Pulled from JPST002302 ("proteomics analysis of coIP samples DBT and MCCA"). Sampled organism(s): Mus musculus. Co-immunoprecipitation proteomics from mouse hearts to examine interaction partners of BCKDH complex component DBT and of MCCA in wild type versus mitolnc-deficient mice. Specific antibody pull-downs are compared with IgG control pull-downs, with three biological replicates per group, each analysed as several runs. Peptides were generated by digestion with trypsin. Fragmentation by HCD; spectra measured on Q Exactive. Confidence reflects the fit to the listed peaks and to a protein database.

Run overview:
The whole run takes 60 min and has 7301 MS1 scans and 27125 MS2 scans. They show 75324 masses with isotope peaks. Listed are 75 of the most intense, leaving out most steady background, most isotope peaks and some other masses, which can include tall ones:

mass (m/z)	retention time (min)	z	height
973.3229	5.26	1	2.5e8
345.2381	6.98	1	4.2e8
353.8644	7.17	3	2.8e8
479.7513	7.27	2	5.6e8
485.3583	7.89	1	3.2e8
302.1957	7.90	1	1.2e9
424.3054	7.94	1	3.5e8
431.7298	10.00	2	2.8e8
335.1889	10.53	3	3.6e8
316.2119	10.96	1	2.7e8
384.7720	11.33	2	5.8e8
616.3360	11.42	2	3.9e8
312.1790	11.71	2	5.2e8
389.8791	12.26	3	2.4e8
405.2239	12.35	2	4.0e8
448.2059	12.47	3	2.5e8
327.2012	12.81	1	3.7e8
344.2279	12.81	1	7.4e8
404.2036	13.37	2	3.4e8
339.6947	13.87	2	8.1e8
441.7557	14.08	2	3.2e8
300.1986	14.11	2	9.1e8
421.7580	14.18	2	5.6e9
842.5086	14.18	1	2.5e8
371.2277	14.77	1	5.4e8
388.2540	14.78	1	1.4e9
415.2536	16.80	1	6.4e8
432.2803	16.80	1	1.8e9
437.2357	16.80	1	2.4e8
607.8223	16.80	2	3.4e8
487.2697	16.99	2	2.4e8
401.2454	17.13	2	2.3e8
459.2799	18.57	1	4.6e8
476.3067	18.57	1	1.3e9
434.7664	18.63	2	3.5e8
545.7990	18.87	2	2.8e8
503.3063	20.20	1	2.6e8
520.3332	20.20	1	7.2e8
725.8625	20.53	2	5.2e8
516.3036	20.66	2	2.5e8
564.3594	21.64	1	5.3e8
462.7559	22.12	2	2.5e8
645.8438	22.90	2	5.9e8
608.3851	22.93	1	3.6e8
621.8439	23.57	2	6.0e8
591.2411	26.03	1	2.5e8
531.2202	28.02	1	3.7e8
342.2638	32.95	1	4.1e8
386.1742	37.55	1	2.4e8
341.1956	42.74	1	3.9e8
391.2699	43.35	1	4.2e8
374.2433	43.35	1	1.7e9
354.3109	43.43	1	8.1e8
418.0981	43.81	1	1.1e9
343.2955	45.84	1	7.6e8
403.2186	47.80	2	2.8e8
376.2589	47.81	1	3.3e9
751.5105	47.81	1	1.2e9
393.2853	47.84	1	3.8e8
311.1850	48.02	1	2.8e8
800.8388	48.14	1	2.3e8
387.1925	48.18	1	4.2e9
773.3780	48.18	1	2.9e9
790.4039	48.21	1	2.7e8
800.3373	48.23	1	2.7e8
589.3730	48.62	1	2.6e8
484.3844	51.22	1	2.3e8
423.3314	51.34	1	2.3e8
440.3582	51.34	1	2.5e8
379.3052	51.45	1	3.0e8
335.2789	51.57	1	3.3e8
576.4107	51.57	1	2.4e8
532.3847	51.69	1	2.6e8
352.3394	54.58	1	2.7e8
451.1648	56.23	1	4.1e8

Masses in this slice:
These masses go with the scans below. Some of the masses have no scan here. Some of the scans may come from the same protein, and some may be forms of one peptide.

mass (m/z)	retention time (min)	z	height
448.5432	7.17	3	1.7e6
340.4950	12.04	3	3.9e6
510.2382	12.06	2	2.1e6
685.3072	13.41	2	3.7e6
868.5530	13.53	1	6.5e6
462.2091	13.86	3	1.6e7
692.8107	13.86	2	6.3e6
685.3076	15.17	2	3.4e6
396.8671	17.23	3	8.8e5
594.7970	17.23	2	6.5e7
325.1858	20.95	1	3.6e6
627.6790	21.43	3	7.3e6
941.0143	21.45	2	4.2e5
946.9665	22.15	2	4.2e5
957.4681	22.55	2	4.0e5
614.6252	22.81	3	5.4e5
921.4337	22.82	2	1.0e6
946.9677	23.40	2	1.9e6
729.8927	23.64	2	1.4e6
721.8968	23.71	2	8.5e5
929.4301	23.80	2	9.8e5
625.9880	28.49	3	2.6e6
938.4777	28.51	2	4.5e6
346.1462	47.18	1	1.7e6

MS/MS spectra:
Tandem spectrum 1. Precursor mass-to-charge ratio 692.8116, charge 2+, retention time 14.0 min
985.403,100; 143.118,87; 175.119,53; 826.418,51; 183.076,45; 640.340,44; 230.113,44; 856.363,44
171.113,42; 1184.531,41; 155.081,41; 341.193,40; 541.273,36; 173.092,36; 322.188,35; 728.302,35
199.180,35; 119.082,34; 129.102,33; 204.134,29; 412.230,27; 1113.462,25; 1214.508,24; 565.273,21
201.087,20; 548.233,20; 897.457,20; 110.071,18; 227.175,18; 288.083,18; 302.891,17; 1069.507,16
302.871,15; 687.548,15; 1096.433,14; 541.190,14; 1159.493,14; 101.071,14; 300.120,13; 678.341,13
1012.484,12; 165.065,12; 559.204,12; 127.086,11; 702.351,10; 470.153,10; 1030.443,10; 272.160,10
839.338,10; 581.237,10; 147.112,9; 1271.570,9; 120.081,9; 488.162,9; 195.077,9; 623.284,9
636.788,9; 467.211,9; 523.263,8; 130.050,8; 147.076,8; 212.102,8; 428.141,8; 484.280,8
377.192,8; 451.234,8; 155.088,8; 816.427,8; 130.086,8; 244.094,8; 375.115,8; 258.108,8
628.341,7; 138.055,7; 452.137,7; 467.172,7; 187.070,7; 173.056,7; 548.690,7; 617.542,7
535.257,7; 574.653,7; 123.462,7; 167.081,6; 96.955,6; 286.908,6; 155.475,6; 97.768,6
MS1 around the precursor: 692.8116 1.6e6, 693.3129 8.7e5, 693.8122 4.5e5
Top candidate: GITQEQM(+31.99)NEFR
Certainty: 90%
From: Alpha-actinin-2 (Actn2, Q9JI91)
Fragment assignments:
ion	m/z
Q immonium	101.071
F immonium	120.081
a2	143.118
b2	171.113
y1	175.119
b3	272.160
y2	322.188
y3	451.234
y8-18^2	548.233
y4	565.273
y5	728.302
y6-17	839.338
y6	856.363
y7	985.403
y8-17	1096.433
y8	1113.462
y9	1214.508

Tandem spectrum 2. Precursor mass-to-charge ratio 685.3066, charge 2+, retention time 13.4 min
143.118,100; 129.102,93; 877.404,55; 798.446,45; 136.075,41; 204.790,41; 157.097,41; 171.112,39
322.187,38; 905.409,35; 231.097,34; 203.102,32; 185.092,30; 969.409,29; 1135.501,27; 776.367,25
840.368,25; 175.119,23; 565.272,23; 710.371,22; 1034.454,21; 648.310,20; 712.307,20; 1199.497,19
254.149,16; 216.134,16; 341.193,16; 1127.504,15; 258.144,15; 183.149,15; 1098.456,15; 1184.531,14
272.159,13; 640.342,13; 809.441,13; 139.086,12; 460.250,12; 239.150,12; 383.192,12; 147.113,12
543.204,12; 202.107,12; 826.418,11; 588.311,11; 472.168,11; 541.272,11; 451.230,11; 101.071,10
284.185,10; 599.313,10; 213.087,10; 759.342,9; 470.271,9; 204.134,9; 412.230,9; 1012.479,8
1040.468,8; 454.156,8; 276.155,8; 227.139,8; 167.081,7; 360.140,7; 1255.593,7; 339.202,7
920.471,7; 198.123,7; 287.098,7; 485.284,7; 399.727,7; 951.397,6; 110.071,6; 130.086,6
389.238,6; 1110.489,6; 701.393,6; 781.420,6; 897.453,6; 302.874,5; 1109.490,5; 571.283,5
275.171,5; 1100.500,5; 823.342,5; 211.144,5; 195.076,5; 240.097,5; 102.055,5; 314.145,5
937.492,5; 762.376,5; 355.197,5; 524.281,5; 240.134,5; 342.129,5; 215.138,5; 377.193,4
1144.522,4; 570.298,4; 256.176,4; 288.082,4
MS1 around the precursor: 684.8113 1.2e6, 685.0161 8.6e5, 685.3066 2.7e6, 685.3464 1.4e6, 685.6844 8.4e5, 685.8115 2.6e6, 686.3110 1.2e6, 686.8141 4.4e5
Against scan 1, the neutral mass is about 15.01 Da lighter. Recurring here: that scan's b2, b3, y1, y2, y3 and y4. Moved by the same mass: scan 1's y8 to 1098.456, y9 to 1199.497.
Top candidate: GITQ(+0.98)EQM(+15.99)NEFR
Certainty: 99%
From: Alpha-actinin-2 (Actn2, Q9JI91)
Fragment assignments:
ion	m/z
Q immonium	101.071
E immonium	102.055
a2	143.118
b2	171.112
y1	175.119
b3-18	254.149
b3	272.159
y2	322.187
internal TQ(+0.98)E-18	342.129
internal TQ(+0.98)E	360.140
b4-18	383.192
y3	451.230
y4	565.272
y5-64	648.310
y5	712.307
y6-64	776.367
y6-17	823.342
y6	840.368
y7-64	905.409
y7-18	951.397
y7	969.409
y8-64	1034.454
y8	1098.456
y9-64	1135.501
y9	1199.497

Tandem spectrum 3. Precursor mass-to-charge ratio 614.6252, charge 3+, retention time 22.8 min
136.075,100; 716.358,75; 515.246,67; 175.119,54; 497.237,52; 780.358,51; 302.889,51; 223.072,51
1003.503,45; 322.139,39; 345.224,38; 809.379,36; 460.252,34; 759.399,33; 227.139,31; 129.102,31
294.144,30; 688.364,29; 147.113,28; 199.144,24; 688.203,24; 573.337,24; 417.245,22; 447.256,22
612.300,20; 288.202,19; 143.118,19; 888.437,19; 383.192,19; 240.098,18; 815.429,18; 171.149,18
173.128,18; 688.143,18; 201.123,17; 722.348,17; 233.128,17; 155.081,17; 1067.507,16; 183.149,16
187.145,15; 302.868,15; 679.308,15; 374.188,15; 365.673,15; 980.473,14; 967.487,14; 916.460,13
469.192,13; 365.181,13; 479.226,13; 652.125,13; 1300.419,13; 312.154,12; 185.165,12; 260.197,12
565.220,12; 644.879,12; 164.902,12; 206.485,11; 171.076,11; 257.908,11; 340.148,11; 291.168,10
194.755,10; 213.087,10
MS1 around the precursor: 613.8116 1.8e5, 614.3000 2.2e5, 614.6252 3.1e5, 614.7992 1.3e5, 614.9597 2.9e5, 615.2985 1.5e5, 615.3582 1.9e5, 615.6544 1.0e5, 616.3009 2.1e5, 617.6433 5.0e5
Top candidate: (+26.02)-ISSSNPYSTVTM(+15.99)DELR
Certainty: 85%
From: Alpha-actinin-2 (Actn2, Q9JI91)
Fragment assignments:
ion	m/z
Y immonium	136.075
y1	175.119
a2	199.144
b2	227.139
y2	288.202
b4-18	383.192
y3	417.245
b5-18	497.237
b5	515.246
b6	612.300
y5	679.308
y6-64	716.358
y6	780.358
y7-64	815.429
y8	980.473
y9-64	1003.503
y9	1067.507

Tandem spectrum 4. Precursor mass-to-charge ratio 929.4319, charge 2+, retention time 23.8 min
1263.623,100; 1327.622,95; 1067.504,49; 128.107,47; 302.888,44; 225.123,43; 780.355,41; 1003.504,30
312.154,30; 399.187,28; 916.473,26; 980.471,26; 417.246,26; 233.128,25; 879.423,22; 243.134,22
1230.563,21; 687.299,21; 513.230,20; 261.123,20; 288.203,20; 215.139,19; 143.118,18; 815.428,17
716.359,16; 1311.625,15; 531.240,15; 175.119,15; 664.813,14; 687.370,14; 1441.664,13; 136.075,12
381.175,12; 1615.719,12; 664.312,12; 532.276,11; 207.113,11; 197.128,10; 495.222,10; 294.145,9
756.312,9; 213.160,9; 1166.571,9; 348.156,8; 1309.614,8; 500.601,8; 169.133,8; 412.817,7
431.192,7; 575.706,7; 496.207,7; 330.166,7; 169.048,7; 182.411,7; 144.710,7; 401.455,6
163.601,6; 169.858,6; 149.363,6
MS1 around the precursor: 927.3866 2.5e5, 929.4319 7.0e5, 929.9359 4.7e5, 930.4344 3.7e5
Compared with scan 3, this peptide measures about 16.00 Da heavier. Recurring here: that scan's y1, y2, y3, y6, y8 and y9. Shifted by that mass: that scan's b2 to 243.134, b5 to 531.240.
Top candidate: (+42.01)-ISSSNPYSTVTM(+15.99)DELR
Certainty: 90%
From: Alpha-actinin-2 (Actn2, Q9JI91)
Fragment assignments:
ion	m/z
a1	128.107
Y immonium	136.075
y1	175.119
a2	215.139
b2-18	225.123
internal PY-28	233.128
b2	243.134
internal PY	261.123
y2	288.203
b3-18	312.154
b3	330.166
internal PYS	348.156
b4-18	399.187
y3	417.246
b5-18	513.230
b5	531.240
y4	532.276
y11^2	664.312
y11^2 13C	664.813
y6-64	716.359
y6	780.355
y7-64	815.428
y7	879.423
y8-64	916.473
y8	980.471
y9-64	1003.504
y9	1067.504
y10-64	1166.571
y10	1230.563
y11-64	1263.623
y11-18	1309.614
y11	1327.622
y12	1441.664
y14	1615.719

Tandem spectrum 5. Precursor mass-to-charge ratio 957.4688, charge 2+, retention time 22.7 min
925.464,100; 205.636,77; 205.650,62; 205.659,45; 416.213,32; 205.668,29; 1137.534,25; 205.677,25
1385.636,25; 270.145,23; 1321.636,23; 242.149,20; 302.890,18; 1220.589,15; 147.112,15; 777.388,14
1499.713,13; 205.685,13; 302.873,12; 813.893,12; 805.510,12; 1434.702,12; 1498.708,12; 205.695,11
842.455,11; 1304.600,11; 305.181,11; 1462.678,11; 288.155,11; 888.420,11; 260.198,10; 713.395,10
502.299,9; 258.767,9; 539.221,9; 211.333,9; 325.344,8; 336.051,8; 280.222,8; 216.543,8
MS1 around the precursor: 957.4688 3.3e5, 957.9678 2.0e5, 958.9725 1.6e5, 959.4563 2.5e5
Top candidate: SSIQITGALEDQM(+15.99)NQLK and a sodium ion in place of a proton (+21.982 Da), position not fixed by the fragments
Certainty: 40%
From: Alpha-actinin-2 (Actn2, Q9JI91), if the peptide is right
Fragment assignments:
ion	m/z
y1	147.112
internal GAL	242.149
y2	260.198
b3-18	270.145
b3	288.155
b4	416.213
y4	502.299
y6-64	713.395
y6	777.388
y14^2	813.893
precursor-64^2	925.464
b11	1137.534
y11-64	1220.589
y12-64	1321.636
y12	1385.636
b14-64	1462.678
y13	1498.708
y13 13C	1499.713

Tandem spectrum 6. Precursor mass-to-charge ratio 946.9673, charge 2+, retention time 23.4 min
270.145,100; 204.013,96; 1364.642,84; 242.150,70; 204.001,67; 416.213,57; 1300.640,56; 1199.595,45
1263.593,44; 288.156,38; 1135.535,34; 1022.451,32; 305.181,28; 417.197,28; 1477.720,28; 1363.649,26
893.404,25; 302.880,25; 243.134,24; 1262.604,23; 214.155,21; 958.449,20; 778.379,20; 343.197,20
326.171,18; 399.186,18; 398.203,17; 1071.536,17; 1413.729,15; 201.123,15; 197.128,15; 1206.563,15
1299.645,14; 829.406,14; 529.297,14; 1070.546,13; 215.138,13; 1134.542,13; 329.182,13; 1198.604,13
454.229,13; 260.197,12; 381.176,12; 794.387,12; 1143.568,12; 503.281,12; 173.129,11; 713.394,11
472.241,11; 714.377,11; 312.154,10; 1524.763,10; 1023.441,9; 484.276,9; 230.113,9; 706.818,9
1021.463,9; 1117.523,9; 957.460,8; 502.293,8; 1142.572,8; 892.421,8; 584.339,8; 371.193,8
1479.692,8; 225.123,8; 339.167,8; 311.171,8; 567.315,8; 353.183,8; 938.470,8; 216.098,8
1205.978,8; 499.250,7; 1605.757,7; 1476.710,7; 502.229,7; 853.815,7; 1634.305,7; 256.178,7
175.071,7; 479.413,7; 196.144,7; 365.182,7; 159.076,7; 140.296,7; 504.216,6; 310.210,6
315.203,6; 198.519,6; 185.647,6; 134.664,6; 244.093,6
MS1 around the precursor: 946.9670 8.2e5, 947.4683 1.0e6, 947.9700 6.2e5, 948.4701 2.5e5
Top candidate: SSIQITGALEDQM(+15.99)NQ(+0.98)LK
Certainty: 45%
Other candidates: SSIQITGALEDQM(+15.99)N(+0.98)QLK, 35%; SSIQITGALEDQ(+0.98)M(+15.99)NQLK, 15%
From: Alpha-actinin-2 (Actn2, Q9JI91)
Fragment assignments under the best match:
ion	m/z
b2	175.071
internal TGA	230.113
internal GAL	242.150
y2	260.197
b3-18	270.145
b3	288.156
internal SIQ-18	311.171
internal SIQ	329.182
internal QIT	343.197
internal GALE	371.193
b4-18	398.203
b4-17	399.186
b4	416.213
y4	503.281
internal M(+15.99)NQ(+0.98)L	504.216
b5	529.297
y6-64	714.377
y6	778.379
y14-18^2	794.387
y7-64	829.406
y7	893.404
precursor-17^2	938.470
y8-64	958.449
y8	1022.451
y9-64	1071.536
y9-18	1117.523
y9	1135.535
y10-64	1142.572
y10-64 13C	1143.568
y11-64	1199.595
y10	1206.563
y11	1263.593
y12-64	1300.640
y12	1364.642
y13-64	1413.729
y13	1477.720
y14	1605.757

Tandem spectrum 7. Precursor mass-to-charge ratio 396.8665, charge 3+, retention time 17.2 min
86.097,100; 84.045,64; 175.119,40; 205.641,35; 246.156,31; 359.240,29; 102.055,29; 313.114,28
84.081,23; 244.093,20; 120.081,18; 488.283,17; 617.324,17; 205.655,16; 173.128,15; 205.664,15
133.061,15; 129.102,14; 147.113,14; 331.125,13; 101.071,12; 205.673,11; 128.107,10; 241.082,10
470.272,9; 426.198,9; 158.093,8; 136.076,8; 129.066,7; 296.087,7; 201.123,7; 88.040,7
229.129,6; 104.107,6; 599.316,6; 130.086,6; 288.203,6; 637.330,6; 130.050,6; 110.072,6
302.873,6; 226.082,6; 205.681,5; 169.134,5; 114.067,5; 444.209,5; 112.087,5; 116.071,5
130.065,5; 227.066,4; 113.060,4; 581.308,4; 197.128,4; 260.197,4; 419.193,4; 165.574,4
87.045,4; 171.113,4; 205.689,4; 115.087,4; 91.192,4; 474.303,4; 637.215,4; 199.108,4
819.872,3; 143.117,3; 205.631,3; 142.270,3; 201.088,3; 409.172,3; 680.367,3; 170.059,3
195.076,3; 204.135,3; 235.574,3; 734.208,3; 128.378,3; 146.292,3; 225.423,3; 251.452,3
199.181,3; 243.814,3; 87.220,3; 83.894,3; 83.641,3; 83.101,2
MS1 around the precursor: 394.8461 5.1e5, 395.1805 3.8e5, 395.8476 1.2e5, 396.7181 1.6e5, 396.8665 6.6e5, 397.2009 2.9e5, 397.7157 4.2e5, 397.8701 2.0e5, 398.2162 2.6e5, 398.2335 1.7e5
Top candidate: DQSLQEELAR
Certainty: 99%
From: Alpha-actinin-2 (Actn2, Q9JI91)
Fragment assignments:
ion	m/z
E-18 immonium	84.045
L/I immonium	86.097
a1	88.040
Q immonium	101.071
E immonium	102.055
R-17 immonium	112.087
y1-17	158.093
internal SL-28	173.128
y1	175.119
internal SL	201.123
b2-18	226.082
b2-17	227.066
y2-17	229.129
b2	244.093
y2	246.156
b3-18	313.114
b3	331.125
y3	359.240
b4-18	426.198
b4	444.209
y4-18	470.272
y4	488.283
y5-18	599.316
y5	617.324

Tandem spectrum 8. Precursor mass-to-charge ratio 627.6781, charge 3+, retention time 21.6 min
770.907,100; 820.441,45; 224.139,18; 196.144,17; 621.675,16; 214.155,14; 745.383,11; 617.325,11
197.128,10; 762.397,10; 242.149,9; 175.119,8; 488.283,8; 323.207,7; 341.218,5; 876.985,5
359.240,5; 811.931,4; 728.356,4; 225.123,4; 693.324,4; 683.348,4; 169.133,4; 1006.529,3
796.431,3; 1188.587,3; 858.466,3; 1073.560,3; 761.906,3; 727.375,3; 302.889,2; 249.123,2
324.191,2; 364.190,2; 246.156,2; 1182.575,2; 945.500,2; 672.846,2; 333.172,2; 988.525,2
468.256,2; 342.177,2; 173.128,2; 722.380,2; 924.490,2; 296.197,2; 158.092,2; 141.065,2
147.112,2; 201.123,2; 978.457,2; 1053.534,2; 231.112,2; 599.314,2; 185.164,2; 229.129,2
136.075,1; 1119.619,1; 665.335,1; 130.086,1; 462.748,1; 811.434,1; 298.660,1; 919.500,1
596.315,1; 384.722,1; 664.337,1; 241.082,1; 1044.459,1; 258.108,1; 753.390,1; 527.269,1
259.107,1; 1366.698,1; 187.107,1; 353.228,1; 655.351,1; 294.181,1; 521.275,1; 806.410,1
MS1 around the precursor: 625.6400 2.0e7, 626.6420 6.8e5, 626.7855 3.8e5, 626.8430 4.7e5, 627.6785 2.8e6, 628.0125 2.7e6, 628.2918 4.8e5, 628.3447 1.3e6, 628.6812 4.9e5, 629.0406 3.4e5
Compared with scan 7, the neutral mass is about 692.43 Da heavier. Shared peaks include scan 7's y1, y2, y3, y4 and y5.
Top candidate: QLVPVRDQSLQEELAR
Certainty: 99%
From: Alpha-actinin-2 (Actn2, Q9JI91)
Fragment assignments:
ion	m/z
y1-17	158.092
internal VP-28	169.133
internal SL-28	173.128
y1	175.119
internal VP	197.128
internal SL	201.123
a2	214.155
b2-18	224.139
b2-17	225.123
y2-17	229.129
b2	242.149
y2	246.156
internal QE	258.108
internal VPV	296.197
b3-18	323.207
b3-17	324.191
b3	341.218
internal PVR	353.228
y3	359.240
y6-18^2	364.190
internal PVRD	468.256
y4	488.283
internal PVRDQ	596.315
y5-18	599.314
y5	617.325
precursor-18^3	621.675
y11-17^2	664.337
y11^2	672.846
internal PVRDQS	683.348
y12^2	722.380
y6-18	727.375
y6-17	728.356
y6	745.383
b13-17^2	753.390
y13-17^2	762.397
y13^2	770.907
y14-18^2	811.434
y14-17^2	811.931
y14^2	820.441
y7	858.466
y15^2	876.985
b8-17	919.500
y8	945.500
b9-17	1006.529
y9	1073.560
b10-17	1119.619
y10	1188.587

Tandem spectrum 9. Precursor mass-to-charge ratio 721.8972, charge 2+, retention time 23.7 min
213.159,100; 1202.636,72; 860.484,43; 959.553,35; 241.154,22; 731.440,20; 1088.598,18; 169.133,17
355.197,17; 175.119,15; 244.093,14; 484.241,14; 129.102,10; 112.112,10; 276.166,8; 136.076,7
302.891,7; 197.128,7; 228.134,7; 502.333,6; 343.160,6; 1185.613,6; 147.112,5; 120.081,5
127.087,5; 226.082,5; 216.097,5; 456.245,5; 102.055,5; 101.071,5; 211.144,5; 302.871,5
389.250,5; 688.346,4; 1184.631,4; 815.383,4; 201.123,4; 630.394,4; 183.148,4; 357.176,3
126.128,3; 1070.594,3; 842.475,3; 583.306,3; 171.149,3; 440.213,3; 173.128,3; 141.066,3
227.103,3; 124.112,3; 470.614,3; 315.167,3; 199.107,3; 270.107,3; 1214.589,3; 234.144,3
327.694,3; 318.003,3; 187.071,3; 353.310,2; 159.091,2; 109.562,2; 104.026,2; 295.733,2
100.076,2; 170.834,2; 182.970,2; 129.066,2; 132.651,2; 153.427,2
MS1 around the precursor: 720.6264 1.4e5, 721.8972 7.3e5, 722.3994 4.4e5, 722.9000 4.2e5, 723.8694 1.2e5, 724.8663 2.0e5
Top candidate: (+26.02)-TINEVETQILTR
Certainty: 70%
From: Alpha-actinin-2 (Actn2, Q9JI91), if the peptide is right
Fragment assignments:
ion	m/z
a1	100.076
Q immonium	101.071
E immonium	102.055
y1	175.119
a2	213.159
internal NE-28	216.097
internal NE-18	226.082
internal IN	228.134
b2	241.154
internal NE	244.093
y2	276.166
internal NEV	343.160
b3	355.197
internal INE	357.176
y3	389.250
a4	456.245
b4	484.241
y4	502.333
b5	583.306
y5	630.394
y6	731.440
y7-18	842.475
y7	860.484
y8	959.553
y9	1088.598
y10-18	1184.631
y10-17	1185.613
y10	1202.636

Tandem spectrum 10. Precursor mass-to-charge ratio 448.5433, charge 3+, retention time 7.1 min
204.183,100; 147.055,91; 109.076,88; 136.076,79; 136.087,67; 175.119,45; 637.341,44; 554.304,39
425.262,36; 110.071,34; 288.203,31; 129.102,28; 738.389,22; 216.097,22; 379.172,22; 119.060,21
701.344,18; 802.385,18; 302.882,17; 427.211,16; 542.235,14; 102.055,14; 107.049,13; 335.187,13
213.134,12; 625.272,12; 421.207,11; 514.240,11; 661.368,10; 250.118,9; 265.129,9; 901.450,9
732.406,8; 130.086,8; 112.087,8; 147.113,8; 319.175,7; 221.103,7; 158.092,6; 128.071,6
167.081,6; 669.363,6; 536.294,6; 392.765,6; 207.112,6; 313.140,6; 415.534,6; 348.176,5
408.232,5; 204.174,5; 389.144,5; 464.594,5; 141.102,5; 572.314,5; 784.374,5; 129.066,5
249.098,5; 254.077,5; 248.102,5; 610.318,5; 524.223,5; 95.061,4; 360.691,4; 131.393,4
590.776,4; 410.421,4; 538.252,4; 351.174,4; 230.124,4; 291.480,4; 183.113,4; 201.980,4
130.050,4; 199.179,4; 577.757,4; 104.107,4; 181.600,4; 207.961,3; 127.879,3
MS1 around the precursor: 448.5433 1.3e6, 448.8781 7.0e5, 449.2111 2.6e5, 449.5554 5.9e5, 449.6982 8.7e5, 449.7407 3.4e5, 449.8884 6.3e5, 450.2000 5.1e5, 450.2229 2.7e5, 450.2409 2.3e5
Top candidate: (+26.02)-HTNYTM(+15.99)EHIR
Certainty: 65%
Other candidates: (+26.02)-HTNYTM(+15.99)EHLR, 15%
From: Alpha-actinin-2 (Actn2, Q9JI91) (or a close relative)
Fragment assignments under the best match:
ion	m/z
E immonium	102.055
H immonium	110.071
R-17 immonium	112.087
Y immonium	136.076
a1	136.087
y1-17	158.092
y1	175.119
y3^2	213.134
b2	265.129
y2	288.203
b5-18^2	313.140
y5-64^2	319.175
y5^2	351.174
b3	379.172
y3-17	408.232
y3	425.262
precursor-64^3	427.211
a4	514.240
b4-18	524.223
y4-18	536.294
b4	542.235
y4	554.304
y9^2	590.776
b5-18	625.272
y5-64	637.341
y5	701.344
y6-64	738.389
y6-18	784.374
y6	802.385
y7-64	901.450

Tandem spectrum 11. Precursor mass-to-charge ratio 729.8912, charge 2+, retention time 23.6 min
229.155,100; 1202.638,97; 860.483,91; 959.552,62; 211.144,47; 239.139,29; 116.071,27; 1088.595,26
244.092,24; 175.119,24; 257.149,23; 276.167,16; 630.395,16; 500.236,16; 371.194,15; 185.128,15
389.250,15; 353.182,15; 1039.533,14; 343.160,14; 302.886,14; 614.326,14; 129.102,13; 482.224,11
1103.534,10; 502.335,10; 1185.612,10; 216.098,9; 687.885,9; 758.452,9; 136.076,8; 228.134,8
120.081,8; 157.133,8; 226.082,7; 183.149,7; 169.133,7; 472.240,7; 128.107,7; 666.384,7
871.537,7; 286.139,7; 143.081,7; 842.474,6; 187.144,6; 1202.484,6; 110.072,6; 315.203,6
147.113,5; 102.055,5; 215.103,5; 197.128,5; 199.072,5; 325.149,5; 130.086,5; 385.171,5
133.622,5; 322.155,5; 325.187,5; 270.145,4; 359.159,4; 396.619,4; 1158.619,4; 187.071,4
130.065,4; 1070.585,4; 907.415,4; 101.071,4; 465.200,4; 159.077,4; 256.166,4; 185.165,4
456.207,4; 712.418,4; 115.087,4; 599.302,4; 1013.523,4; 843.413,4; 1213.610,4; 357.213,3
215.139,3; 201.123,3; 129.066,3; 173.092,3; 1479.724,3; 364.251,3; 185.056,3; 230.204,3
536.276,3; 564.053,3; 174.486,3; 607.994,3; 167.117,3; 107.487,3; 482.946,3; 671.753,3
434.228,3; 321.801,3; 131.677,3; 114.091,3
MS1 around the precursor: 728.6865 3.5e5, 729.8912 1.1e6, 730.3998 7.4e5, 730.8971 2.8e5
Top candidate: (+42.01)-TINEVETQILTR
Certainty: 65%
From: Alpha-actinin-2 (Actn2, Q9JI91), if the peptide is right
Fragment assignments:
ion	m/z
Q immonium	101.071
E immonium	102.055
a1	116.071
y1	175.119
internal LT-28	187.144
internal LT-18	197.128
internal LT	215.139
internal NE-28	216.098
internal NE-18	226.082
internal IN	228.134
a2	229.155
b2-18	239.139
internal NE	244.092
b2	257.149
y2	276.167
internal NEV-18	325.149
internal NEV	343.160
b3-18	353.182
internal ETQ	359.159
b3	371.194
y3	389.250
a4	472.240
b4-18	482.224
b4	500.236
y4	502.335
b5	599.302
y5	630.395
y7-18	842.474
y7	860.483
y8	959.552
y9-18	1070.585
y9	1088.595
y10-17	1185.612
y10	1202.638

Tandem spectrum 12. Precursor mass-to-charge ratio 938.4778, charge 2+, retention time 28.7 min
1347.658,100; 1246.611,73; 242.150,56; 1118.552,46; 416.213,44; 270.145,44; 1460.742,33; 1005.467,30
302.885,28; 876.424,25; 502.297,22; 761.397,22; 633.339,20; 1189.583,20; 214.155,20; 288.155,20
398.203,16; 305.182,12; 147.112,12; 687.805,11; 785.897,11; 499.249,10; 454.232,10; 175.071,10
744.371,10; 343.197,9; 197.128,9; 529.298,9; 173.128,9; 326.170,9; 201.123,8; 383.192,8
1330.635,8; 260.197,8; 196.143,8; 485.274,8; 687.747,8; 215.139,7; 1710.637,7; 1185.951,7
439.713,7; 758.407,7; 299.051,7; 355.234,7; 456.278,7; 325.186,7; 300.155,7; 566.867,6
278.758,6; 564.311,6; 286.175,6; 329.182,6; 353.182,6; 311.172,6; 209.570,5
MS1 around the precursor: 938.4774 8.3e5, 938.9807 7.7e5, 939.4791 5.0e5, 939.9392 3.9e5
Top candidate: SSIQITGALEDQMNQLK
Certainty: 99%
From: Alpha-actinin-2 (Actn2, Q9JI91)
Fragment assignments:
ion	m/z
y1	147.112
internal SI-28	173.128
b2	175.071
internal IT-18	197.128
internal SI	201.123
internal IQ-28	214.155
internal IT	215.139
internal IQ	242.150
y2	260.197
b3-18	270.145
b3	288.155
internal SIQ-18	311.172
internal QIT-18	325.186
internal SIQ	329.182
internal QIT	343.197
internal IQI	355.234
b4-18	398.203
b4	416.213
internal IQIT	456.278
y4-17	485.274
y4	502.297
b5	529.298
y5	633.339
y6-17	744.371
b8	758.407
y6	761.397
y14-18^2	785.897
y7	876.424
y8	1005.467
y9	1118.552
y10	1189.583
y11	1246.611
y12-17	1330.635
y12	1347.658
y13	1460.742

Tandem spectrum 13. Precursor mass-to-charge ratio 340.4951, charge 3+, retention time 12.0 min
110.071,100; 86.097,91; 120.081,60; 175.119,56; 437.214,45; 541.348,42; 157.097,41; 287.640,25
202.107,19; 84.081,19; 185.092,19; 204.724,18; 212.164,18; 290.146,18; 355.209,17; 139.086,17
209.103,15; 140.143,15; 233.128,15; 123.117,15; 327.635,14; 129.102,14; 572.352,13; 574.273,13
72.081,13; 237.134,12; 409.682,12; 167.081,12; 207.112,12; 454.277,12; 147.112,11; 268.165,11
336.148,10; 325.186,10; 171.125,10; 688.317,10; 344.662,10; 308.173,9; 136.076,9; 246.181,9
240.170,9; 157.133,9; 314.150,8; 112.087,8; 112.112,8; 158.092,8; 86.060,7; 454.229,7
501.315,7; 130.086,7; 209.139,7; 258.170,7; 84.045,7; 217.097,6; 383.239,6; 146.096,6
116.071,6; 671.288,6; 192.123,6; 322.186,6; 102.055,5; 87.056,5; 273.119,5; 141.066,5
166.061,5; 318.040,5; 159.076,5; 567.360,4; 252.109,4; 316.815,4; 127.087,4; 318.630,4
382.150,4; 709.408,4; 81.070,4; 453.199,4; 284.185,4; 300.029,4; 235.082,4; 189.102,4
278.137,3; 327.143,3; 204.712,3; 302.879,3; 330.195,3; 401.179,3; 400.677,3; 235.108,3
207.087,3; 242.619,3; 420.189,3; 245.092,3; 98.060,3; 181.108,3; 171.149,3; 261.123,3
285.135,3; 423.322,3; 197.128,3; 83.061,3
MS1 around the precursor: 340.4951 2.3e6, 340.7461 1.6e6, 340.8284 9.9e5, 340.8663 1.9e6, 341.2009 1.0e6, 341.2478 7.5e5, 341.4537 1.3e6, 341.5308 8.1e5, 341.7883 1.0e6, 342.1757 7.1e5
Top candidate: (+26.02)-ASFNHFDR
Certainty: 85%
From: Alpha-actinin-2 (Actn2, Q9JI91) (or a close relative)
Fragment assignments:
ion	m/z
N immonium	87.056
b1	98.060
H immonium	110.071
R-17 immonium	112.087
F immonium	120.081
a2	157.097
y1-17	158.092
b2-18	167.081
y1	175.119
b2	185.092
y2-17	273.119
y4^2	287.640
y2	290.146
b3-18	314.150
y5-17^2	336.148
y5^2	344.662
y6-17^2	409.682
y3-17	420.189
y3	437.214
y7-17^2	453.199
y4	574.273
y5-17	671.288
y5	688.317

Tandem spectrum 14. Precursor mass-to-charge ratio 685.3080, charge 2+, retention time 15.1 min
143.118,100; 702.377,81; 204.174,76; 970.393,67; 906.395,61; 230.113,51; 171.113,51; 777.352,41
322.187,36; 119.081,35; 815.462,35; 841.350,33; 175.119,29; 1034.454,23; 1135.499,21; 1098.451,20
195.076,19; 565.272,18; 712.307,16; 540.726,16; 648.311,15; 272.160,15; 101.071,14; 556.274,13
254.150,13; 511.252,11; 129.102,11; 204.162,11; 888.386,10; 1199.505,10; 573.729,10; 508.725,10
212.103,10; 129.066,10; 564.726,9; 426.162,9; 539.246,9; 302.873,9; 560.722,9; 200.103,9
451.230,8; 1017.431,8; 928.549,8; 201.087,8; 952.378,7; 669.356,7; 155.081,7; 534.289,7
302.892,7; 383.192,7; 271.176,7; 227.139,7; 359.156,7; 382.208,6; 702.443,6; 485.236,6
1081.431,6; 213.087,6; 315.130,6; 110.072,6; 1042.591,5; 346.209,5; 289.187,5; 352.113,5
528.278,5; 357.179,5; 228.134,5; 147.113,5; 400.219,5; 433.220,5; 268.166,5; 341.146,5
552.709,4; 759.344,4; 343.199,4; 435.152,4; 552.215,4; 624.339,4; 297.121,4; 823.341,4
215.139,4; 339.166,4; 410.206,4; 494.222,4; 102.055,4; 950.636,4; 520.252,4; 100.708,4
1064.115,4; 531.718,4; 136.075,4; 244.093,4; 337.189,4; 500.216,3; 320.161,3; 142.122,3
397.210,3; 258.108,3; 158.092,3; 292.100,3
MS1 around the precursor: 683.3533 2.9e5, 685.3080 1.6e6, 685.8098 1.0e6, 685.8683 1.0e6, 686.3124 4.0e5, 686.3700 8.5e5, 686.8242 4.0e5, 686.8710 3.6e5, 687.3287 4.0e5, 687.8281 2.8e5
The same precursor as scan 2, but 2 min later. A modification may sit on another residue here, which would move the fragments between the two sites. The peaks in common include that scan's b3, y1, y2, y3, y4, y5, y8 and y9.
Top candidate: GITQEQ(+0.98)M(+15.99)NEFR
Certainty: 99%
From: Alpha-actinin-2 (Actn2, Q9JI91)
Fragment assignments:
ion	m/z
Q immonium	101.071
E immonium	102.055
a2	143.118
y1-17	158.092
b2	171.113
y1	175.119
b3-18	254.150
b3	272.160
y2	322.187
internal TQE-18	341.146
internal ITQ	343.199
internal TQE	359.156
b4-18	382.208
b4-17	383.192
b4	400.219
y3-18	433.220
y3	451.230
b5-18	511.252
y8-18^2	540.726
y4	565.272
y5-64	648.311
y5	712.307
y6-64	777.352
y6-18	823.341
y6	841.350
y7-64	906.395
y7-18	952.378
y7	970.393
y8-64	1034.454
y8-17	1081.431
y8	1098.451
y9-64	1135.499
y9	1199.505

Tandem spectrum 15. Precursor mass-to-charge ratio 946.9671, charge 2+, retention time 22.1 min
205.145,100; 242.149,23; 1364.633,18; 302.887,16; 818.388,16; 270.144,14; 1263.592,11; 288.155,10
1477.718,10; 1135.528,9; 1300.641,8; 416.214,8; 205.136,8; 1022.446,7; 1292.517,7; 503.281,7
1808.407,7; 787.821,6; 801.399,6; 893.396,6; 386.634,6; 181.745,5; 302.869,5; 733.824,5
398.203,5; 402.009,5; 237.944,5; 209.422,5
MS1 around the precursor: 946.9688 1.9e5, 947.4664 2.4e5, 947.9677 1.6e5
Compared with scan 12, this peptide measures about 16.98 Da heavier. Recurring here: that scan's b3 and b4. Moved by the same mass: scan 12's y7 to 893.396, y8 to 1022.446, y9 to 1135.528, y11 to 1263.592, y12 to 1364.633.
Top candidate: SSIQITGALEDQM(+15.99)N(+0.98)QLK
Certainty: 50%
Other candidates: SSIQITGALEDQM(+15.99)NQ(+0.98)LK, 40%
From: Alpha-actinin-2 (Actn2, Q9JI91)
Fragment assignments under the best match:
ion	m/z
internal GAL	242.149
b3-18	270.144
b3	288.155
b4-18	398.203
b4	416.214
y4	503.281
y7	893.396
y8	1022.446
y9	1135.528
y11	1263.592
y12-64	1300.641
y12	1364.633
y13	1477.718

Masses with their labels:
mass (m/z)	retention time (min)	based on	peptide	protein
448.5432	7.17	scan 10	(+26.02)-HTNYTM(+15.99)EHIR (I or L uncertain)	Actn2 (or a close relative)
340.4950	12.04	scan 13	(+26.02)-ASFNHFDR	Actn2 (or a close relative)
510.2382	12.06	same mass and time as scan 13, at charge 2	(+26.02)-ASFNHFDR	Actn2 (or a close relative)
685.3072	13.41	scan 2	GITQ(+0.98)EQM(+15.99)NEFR	Actn2
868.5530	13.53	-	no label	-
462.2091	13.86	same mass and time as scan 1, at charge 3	GITQEQM(+31.99)NEFR	Actn2
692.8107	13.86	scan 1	GITQEQM(+31.99)NEFR	Actn2
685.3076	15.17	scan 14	GITQEQ(+0.98)M(+15.99)NEFR	Actn2
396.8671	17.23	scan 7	DQSLQEELAR	Actn2
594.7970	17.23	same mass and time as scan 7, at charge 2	DQSLQEELAR	Actn2
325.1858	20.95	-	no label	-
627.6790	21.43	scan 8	QLVPVRDQSLQEELAR	Actn2
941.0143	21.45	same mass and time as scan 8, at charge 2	QLVPVRDQSLQEELAR	Actn2
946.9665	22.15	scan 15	SSIQITGALEDQM(+15.99)N(+0.98)QLK (site uncertain)	Actn2
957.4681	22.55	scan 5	SSIQITGALEDQM(+15.99)NQLK + a sodium ion in place of a proton (+21.982 Da) (site open) (only a guess)	Actn2, if the peptide is right
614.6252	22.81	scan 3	(+26.02)-ISSSNPYSTVTM(+15.99)DELR	Actn2
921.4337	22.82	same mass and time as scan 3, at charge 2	(+26.02)-ISSSNPYSTVTM(+15.99)DELR	Actn2
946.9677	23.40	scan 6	SSIQITGALEDQM(+15.99)NQ(+0.98)LK (site uncertain)	Actn2
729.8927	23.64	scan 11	(+42.01)-TINEVETQILTR (uncertain)	Actn2, if the peptide is right
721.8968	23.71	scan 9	(+26.02)-TINEVETQILTR (uncertain)	Actn2, if the peptide is right
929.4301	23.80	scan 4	(+42.01)-ISSSNPYSTVTM(+15.99)DELR	Actn2
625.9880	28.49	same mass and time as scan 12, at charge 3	SSIQITGALEDQMNQLK	Actn2
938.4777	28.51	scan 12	SSIQITGALEDQMNQLK	Actn2
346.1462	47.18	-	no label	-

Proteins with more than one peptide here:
- Scans 1, 2, 3, 4, 6, 7, 8, 10, 12, 13, 14 and 15: 7 peptides of Alpha-actinin-2 (Actn2, Q9JI91). These scans cover residues 593-608, 616-631, 663-679, 712-721 and 749-767 of its 894 residues. 2 of the peptides could also come from a close relative. Scans 5, 9 and 11 may belong here too.